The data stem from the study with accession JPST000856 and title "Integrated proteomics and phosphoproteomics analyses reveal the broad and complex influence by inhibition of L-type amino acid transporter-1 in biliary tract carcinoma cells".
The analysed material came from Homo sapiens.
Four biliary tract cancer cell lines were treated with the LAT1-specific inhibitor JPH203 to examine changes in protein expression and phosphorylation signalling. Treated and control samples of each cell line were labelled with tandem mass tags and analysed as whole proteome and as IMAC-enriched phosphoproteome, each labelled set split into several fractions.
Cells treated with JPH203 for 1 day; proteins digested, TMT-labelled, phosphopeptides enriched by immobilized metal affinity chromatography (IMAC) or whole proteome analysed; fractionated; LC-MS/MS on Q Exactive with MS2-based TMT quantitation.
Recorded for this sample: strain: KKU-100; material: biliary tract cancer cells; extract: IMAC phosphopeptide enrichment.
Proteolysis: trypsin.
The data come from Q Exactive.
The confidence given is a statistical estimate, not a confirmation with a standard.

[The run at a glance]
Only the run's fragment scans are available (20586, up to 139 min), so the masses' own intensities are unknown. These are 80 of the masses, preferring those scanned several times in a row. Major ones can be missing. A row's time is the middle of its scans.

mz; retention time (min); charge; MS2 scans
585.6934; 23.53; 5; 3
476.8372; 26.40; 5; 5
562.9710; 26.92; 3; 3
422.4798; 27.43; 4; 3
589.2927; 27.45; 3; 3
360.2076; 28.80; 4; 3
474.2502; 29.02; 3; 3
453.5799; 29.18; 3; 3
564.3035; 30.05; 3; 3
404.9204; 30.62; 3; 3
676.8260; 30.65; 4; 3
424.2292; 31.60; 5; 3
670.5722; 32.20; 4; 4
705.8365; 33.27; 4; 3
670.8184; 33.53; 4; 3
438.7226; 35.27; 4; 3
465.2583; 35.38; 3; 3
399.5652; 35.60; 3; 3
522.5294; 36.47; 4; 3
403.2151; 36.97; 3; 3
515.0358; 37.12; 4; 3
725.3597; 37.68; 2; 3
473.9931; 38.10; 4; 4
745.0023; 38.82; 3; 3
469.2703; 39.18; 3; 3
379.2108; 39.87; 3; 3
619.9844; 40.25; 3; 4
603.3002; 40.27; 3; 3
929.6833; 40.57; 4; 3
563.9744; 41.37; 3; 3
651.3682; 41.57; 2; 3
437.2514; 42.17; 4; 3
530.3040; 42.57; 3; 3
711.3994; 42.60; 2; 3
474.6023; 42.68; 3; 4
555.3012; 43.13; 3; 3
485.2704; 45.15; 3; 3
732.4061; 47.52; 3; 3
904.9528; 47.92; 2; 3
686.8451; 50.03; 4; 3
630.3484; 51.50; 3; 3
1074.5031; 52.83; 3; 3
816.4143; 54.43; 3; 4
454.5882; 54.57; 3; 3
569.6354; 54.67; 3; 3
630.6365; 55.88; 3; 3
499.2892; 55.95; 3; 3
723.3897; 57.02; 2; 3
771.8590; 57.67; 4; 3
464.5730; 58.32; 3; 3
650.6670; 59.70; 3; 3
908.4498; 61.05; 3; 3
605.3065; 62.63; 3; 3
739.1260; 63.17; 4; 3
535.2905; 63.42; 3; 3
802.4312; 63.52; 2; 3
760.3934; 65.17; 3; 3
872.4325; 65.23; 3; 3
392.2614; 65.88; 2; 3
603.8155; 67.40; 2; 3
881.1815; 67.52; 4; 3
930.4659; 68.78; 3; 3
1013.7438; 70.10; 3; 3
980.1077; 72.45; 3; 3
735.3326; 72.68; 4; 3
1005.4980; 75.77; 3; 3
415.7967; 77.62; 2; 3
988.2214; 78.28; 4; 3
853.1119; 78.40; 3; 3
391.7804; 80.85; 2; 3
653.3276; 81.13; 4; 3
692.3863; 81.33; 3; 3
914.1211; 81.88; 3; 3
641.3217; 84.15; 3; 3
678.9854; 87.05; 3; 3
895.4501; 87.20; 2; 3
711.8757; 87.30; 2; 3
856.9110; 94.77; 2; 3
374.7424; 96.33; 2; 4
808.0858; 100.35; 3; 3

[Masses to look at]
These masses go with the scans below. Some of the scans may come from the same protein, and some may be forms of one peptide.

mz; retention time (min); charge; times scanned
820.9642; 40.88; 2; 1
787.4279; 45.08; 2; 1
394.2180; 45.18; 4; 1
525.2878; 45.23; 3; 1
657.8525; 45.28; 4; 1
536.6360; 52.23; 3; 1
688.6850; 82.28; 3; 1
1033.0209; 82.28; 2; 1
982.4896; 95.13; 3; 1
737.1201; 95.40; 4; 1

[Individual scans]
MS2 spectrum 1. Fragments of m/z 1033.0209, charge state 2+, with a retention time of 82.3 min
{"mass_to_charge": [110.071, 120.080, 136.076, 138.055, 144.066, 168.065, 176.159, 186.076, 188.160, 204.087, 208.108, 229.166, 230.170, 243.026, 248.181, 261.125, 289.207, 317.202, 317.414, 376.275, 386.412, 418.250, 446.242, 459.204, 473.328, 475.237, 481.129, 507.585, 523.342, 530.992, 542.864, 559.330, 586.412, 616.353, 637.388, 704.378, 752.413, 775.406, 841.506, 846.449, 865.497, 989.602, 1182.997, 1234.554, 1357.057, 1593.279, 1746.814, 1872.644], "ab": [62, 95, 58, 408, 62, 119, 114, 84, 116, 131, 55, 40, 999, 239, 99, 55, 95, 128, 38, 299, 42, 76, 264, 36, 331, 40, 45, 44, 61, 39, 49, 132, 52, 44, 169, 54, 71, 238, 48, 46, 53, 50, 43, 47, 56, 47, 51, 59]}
Candidate peptides:
* (tmt)-SELTDS(ph)ASVLDNFK(tmt) isolated at M+1 (65%)
* (tmt)-SELTDSAS(ph)VLDNFK(tmt) isolated at M+1 (30%)
Same sequence; the site is what is uncertain.
Matched peaks (best match):
- y1+ +K(tmt), 376.275
- y2+ +F, 523.342
- y3+ +N, 637.388
- y4+ +D, 752.413
- y5+ +L, 865.497
- b1+ +(tmt)-S, 317.202
- b2+ +E, 446.242
- b3+ +L, 559.330
- b5+ +TD, 775.406
- y11-H3PO4++, 704.378
- a1+, 289.207
- a2+, 418.250
- immonium F, 120.080
- tag ion, 230.170

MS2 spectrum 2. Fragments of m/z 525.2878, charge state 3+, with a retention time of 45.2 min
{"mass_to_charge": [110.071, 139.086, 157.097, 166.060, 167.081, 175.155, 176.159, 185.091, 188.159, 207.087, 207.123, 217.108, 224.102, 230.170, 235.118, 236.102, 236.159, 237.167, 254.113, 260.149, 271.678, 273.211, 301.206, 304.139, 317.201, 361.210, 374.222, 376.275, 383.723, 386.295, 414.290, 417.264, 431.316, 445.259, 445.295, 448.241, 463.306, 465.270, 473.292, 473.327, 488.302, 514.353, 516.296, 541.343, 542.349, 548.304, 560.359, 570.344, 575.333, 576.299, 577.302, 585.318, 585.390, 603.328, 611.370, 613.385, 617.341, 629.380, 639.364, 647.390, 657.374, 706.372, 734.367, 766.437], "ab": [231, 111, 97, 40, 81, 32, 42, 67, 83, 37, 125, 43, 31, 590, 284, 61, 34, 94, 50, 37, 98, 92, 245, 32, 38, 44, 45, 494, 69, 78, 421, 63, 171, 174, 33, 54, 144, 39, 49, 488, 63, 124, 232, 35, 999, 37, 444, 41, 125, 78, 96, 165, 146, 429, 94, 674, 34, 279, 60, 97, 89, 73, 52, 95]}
Candidate peptides:
* (tmt)-ALQAPHS(ph)PSK(tmt) (99%)
Matched peaks:
- y1+ +K(tmt), 376.275
- y2+ +S, 463.306
- y3+ +P, 560.359
- b1+ +(tmt)-A, 301.206
- b2+ +L, 414.290
- b3+ +Q, 542.349
- b4+ +A, 613.385
- y2-H2O+, 445.295
- y3-H2O++, 271.678
- y4-H3PO4+, 629.380
- y5-H3PO4+, 766.437
- y5-H3PO4++, 383.723
- a1+, 273.211
- a2+, 386.295
- a3+, 514.353
- a4+, 585.390
- int PS-CO, 157.097
- int PS-H2O, 167.081
- int PS, 185.091
- int PH-CO, 207.123
- int PH, 235.118
- immonium H, 110.071
- tag ion, 230.170

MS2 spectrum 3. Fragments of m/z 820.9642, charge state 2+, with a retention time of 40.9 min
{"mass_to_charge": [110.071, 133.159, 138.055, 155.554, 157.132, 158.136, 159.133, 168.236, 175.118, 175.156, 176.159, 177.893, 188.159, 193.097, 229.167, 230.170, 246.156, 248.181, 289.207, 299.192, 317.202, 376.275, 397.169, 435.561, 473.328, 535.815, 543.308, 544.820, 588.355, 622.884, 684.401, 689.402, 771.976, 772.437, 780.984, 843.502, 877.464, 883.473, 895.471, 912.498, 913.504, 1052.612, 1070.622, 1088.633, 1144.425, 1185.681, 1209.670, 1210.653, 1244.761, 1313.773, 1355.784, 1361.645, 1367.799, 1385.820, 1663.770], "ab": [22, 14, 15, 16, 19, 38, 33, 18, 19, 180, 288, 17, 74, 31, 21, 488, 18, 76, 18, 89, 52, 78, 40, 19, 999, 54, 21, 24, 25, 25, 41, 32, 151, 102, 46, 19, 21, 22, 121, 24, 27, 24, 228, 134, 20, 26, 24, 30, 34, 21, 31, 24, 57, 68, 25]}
Candidate peptides:
* (tmt)-S(ph)PTK(tmt)TDPK(tmt) (99%)
Matched peaks:
- y1+ +K(tmt), 376.275
- y2+ +P, 473.328
- y3+ +D, 588.355
- y4+ +T, 689.402
- y7+ +PTK(tmt), 1244.761
- y7++, 622.884
- b1+ +(tmt)-S(ph), 397.169
- b6-H3PO4+, 1070.622
- b6-H3PO4++, 535.815
- p-H3PO4++, 771.976
- int PTK(tmt)TD, 772.437
- tag ion, 230.170

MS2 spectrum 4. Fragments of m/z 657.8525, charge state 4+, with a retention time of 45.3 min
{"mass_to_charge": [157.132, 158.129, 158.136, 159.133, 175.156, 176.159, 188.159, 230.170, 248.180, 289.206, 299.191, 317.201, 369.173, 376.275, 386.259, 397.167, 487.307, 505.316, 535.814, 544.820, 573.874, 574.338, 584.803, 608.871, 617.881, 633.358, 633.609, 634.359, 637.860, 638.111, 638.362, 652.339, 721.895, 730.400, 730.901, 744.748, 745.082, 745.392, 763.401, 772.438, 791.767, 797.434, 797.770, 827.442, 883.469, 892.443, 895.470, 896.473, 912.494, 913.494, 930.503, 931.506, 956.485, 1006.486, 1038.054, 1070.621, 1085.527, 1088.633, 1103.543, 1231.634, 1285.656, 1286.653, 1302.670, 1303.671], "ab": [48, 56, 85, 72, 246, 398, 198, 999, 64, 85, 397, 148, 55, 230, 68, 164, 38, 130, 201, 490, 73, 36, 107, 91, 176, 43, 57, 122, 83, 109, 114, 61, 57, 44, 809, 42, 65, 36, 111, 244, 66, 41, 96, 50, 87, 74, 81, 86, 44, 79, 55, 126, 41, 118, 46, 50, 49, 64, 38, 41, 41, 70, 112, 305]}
Candidate peptides:
* (tmt)-S(ph)PTK(tmt)TDPK(tmt)NEEEEK(tmt) (90%)
Matched peaks:
- y1+ +K(tmt), 376.275
- y2+ +E, 505.316
- y3+ +E, 634.359
- y4+ +E, 763.401
- y5+ +E, 892.443
- y6+ +N, 1006.486
- y8++ +PK(tmt), 730.901
- y13+++, 744.748
- b1+ +(tmt)-S(ph), 397.167
- b6++, 584.803
- y2-H2O+, 487.307
- y4-H2O+, 745.392
- y8-H2O++, 721.895
- b6-H3PO4+, 1070.621
- b6-H3PO4++, 535.814
- a1+, 369.173
- p-H3PO4++++, 633.358
- int K(tmt)TD, 574.338
- int PTK(tmt)TD, 772.438
- int PK(tmt)NEE, 827.442
- int PK(tmt)NEEE, 956.485
- tag ion, 230.170
- p-H3PO4++++ iso1, 633.609
- y13+++ iso1, 745.082

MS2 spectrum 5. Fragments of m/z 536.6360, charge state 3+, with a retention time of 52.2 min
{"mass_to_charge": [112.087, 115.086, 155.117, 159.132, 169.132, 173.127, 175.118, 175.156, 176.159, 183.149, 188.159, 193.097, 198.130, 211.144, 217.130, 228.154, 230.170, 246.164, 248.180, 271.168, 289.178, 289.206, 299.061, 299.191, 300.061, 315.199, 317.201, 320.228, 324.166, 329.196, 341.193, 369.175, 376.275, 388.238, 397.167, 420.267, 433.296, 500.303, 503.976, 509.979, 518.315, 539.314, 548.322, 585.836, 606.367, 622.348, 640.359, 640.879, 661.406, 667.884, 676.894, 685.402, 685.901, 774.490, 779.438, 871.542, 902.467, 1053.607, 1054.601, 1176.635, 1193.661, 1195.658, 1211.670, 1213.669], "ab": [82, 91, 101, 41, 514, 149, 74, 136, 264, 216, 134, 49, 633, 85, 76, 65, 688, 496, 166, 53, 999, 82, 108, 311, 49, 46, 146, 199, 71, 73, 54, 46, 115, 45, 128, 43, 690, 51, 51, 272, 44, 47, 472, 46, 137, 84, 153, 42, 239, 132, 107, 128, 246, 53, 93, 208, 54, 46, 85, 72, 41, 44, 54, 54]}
Candidate peptides:
* (tmt)-S(ph)PSRPILDGK(tmt) (98%)
Matched peaks:
- y1+ +K(tmt), 376.275
- y2+ +G, 433.296
- y3+ +D, 548.322
- y4+ +L, 661.406
- y5+ +I, 774.490
- y6+ +P, 871.542
- y9++ +PSR, 606.367
- b1+ +(tmt)-S(ph), 397.167
- b8-H3PO4++, 539.314
- p-H3PO4+++, 503.976
- int PSR, 341.193
- immonium R-NH3, 112.087
- tag ion, 230.170

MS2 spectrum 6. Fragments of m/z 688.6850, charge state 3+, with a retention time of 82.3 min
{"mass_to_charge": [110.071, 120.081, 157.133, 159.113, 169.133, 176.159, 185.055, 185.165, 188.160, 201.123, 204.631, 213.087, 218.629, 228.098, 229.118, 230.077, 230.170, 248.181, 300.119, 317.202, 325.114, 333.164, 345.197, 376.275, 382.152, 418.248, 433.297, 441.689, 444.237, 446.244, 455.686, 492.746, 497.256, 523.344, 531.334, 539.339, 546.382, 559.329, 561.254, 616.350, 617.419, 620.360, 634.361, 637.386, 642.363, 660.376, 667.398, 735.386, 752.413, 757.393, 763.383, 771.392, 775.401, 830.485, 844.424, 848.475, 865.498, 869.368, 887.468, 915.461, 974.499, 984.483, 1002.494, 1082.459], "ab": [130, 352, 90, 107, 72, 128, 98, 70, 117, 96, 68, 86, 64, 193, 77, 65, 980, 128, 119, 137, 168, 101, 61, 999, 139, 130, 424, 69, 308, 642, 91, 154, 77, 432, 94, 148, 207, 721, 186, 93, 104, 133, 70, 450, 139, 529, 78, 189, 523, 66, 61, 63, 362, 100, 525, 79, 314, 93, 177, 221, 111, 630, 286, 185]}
Candidate peptides:
* (tmt)-SELTDS(ph)ASVLDNFK(tmt) (90%)
* (tmt)-SELTDSAS(ph)VLDNFK(tmt) (5%)
Same sequence; the site is what is uncertain.
Matched peaks (best match):
- y1+ +K(tmt), 376.275
- y2+ +F, 523.344
- y3+ +N, 637.386
- y4+ +D, 752.413
- y5+ +L, 865.498
- b1+ +(tmt)-S, 317.202
- b2+ +E, 446.244
- b3+ +L, 559.329
- b4+ +T, 660.376
- b5+ +D, 775.401
- y3-NH3+, 620.360
- y4-NH3+, 735.386
- y5-NH3+, 848.475
- b4-H2O+, 642.363
- b5-H2O+, 757.393
- b6-H3PO4+, 844.424
- b7-H3PO4+, 915.461
- b8-H3PO4+, 1002.494
- b8-H2O+, 1082.459
- a2+, 418.248
- a3+, 531.334
- int LD-CO, 201.123
- int LD, 229.118
- int DN, 230.077
- immonium F, 120.081
- tag ion, 230.170

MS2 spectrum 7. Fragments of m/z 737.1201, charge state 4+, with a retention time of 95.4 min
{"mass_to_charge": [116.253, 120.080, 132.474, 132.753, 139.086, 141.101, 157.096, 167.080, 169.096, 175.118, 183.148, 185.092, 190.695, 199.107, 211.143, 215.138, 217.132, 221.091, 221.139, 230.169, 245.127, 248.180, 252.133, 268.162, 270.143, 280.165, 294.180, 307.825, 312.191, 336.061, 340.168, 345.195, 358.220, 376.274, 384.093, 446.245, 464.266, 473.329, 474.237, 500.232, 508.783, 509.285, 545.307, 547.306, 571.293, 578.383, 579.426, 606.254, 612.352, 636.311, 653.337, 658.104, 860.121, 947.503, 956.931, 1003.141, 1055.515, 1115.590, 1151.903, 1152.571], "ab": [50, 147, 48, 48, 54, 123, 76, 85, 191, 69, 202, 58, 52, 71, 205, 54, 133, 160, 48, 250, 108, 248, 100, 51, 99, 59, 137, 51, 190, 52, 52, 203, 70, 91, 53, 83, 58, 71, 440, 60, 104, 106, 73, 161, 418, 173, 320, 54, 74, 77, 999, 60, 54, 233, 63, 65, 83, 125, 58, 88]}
Candidate peptides:
* (tmt)-DEPPPLS(ph)PAPLTPATPSSLDPFFSR (80%)
Matched peaks:
- y1+ +R, 175.118
- y5+, 653.337
- y9+, 1055.515
- y10+ +P, 1152.571
- b1+ +(tmt)-D, 345.195
- b2+ +E, 474.237
- b3+ +P, 571.293
- y2-NH3+, 245.127
- y5-NH3+, 636.311
- b7-H3PO4+, 947.503
- b9-H3PO4+, 1115.590
- a2+, 446.245
- int TPA-H2O, 252.133
- int TPA, 270.143
- int PLT-H2O, 294.180
- int PLT, 312.191
- int PSSLD, 500.232
- immonium F, 120.080
- tag ion, 230.169

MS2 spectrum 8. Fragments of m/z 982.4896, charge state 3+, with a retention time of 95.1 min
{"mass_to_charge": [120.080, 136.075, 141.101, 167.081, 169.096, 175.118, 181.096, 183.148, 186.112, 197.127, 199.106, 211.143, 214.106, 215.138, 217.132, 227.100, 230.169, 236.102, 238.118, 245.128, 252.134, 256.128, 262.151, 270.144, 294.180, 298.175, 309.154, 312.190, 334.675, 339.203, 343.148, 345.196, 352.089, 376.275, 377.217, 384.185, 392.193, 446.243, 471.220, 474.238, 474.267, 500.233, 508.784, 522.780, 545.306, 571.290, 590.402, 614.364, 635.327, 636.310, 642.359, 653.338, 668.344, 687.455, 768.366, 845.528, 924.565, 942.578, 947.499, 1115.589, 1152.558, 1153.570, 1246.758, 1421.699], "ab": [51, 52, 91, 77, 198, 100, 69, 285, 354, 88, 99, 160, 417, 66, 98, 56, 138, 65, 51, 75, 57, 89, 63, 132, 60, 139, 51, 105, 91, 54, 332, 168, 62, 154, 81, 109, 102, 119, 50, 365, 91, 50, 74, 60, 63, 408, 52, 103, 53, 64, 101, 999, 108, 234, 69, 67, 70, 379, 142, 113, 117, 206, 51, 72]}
Candidate peptides:
* (tmt)-DEPPPLS(ph)PAPLTPATPSSLDPFFSR (98%)
Matched peaks:
- y1+ +R, 175.118
- y2+ +S, 262.151
- y5+ +PFF, 653.338
- y6+ +D, 768.366
- y10+, 1152.558
- y13+ +PAT, 1421.699
- b1+ +(tmt)-D, 345.196
- b2+ +E, 474.238
- b3+ +P, 571.290
- b4+ +P, 668.344
- y3-NH3+, 392.193
- y5-H2O+, 635.327
- y5-NH3+, 636.310
- b7-H3PO4+, 947.499
- b9-H3PO4+, 1115.589
- a2+, 446.243
- int TPA-H2O, 252.134
- int TPA, 270.144
- int PLT-H2O, 294.180
- int PLT, 312.190
- int PSSLD, 500.233
- immonium F, 120.080
- tag ion, 230.169

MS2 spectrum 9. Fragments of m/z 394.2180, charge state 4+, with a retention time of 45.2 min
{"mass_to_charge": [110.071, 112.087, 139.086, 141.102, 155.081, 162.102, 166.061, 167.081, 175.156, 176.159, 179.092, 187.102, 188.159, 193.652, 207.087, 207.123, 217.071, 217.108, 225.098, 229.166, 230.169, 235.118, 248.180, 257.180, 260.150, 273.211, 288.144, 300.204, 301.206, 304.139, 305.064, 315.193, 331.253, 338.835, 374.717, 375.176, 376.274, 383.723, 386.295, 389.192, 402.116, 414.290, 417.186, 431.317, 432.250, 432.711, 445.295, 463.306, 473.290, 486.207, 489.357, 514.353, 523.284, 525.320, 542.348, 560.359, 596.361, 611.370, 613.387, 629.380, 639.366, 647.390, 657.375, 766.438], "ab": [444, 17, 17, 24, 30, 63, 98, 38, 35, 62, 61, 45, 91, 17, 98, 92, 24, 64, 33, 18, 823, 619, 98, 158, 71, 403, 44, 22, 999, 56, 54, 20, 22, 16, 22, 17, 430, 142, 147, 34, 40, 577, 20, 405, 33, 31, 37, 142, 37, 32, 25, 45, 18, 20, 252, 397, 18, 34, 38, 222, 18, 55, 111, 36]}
Same neutral mass as scan 2, at another charge and at about the same time. The peaks in common include that scan's b1+, b2+, b3+, b4+, y1+, y2+ and y3+.
Candidate peptides:
* (tmt)-ALQAPHS(ph)PSK(tmt) (99%)
Matched peaks:
- y1+ +K(tmt), 376.274
- y2+ +S, 463.306
- y3+ +P, 560.359
- y5++ +HS(ph), 432.711
- b1+ +(tmt)-A, 301.206
- b2+ +L, 414.290
- b3+ +Q, 542.348
- b4+ +A, 613.387
- y2-H2O+, 445.295
- y4-H3PO4+, 629.380
- y4-H3PO4++, 315.193
- y5-H3PO4+, 766.438
- y5-H3PO4++, 383.723
- y6-H3PO4++, 432.250
- b3-NH3+, 525.320
- b4-NH3+, 596.361
- a1+, 273.211
- a2+, 386.295
- a3+, 514.353
- int PH-CO, 207.123
- int PH, 235.118
- int HS(ph), 305.064
- int PHS(ph), 402.116
- immonium H, 110.071
- tag ion, 230.169

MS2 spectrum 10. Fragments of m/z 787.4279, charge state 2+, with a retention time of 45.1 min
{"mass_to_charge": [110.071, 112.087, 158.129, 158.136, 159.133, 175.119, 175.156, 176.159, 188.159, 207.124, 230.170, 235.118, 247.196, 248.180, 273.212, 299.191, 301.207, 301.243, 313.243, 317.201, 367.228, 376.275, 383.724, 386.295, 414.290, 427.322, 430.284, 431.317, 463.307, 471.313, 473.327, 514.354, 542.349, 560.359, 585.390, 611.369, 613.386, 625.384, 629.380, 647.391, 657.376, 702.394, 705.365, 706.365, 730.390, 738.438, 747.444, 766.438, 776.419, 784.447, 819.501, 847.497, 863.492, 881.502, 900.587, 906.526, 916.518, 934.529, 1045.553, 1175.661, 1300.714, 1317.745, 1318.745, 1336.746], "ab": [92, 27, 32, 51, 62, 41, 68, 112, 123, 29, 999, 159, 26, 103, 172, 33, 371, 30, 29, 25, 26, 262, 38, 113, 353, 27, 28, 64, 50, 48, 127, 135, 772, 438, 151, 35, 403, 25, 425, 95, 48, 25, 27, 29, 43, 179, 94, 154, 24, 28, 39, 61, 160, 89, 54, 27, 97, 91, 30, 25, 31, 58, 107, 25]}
The same neutral mass as scan 2, at another charge and at about the same time. Recurring here: scan 2's b1+, b2+, b3+, b4+, y1+, y2+ and y3+.
Candidate peptides:
* (tmt)-ALQAPHS(ph)PSK(tmt) (99%)
Matched peaks:
- y1+ +K(tmt), 376.275
- y2+ +S, 463.307
- y3+ +P, 560.359
- b1+ +(tmt)-A, 301.207
- b2+ +L, 414.290
- b3+ +Q, 542.349
- b4+ +A, 613.386
- b6+ +PH, 847.497
- y4-H3PO4+, 629.380
- y5-H3PO4+, 766.438
- y5-H3PO4++, 383.724
- y6-H3PO4+, 863.492
- y7-H3PO4+, 934.529
- y9-H3PO4+, 1175.661
- b7-H3PO4+, 916.518
- a1+, 273.212
- a2+, 386.295
- a3+, 514.354
- a4+, 585.390
- a6+, 819.501
- p-H3PO4++, 738.438
- int PH-CO, 207.124
- int PH, 235.118
- immonium H, 110.071
- tag ion, 230.170

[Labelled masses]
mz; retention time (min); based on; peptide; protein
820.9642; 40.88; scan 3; (tmt)-S(ph)PTK(tmt)TDPK(tmt); ZNF326
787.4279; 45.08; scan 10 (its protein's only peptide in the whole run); (tmt)-ALQAPHS(ph)PSK(tmt); PBXIP1 (rests on one peptide)
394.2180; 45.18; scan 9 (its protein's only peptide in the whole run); (tmt)-ALQAPHS(ph)PSK(tmt); PBXIP1 (rests on one peptide)
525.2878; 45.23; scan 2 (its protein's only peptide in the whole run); (tmt)-ALQAPHS(ph)PSK(tmt); PBXIP1 (rests on one peptide)
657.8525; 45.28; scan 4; (tmt)-S(ph)PTK(tmt)TDPK(tmt)NEEEEK(tmt); ZNF326
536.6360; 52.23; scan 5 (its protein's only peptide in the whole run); (tmt)-S(ph)PSRPILDGK(tmt); OPHN1 (rests on one peptide)
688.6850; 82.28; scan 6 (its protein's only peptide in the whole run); (tmt)-SELTDS(ph)ASVLDNFK(tmt) (site uncertain); STRN (rests on one peptide)
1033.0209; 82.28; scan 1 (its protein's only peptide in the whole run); (tmt)-SELTDS(ph)ASVLDNFK(tmt) isolated at M+1 (site uncertain); STRN (rests on one peptide)
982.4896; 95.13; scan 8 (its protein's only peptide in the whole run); (tmt)-DEPPPLS(ph)PAPLTPATPSSLDPFFSR; HUWE1 (rests on one peptide)
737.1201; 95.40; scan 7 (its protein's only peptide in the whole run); (tmt)-DEPPPLS(ph)PAPLTPATPSSLDPFFSR (uncertain); HUWE1, if the peptide is right (rests on one peptide)

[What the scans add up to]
- Scans 3 and 4: 2 peptides of DBIRD complex subunit ZNF326 (ZNF326, Q5BKZ1). These scans cover residues 270-283 of its 582 residues.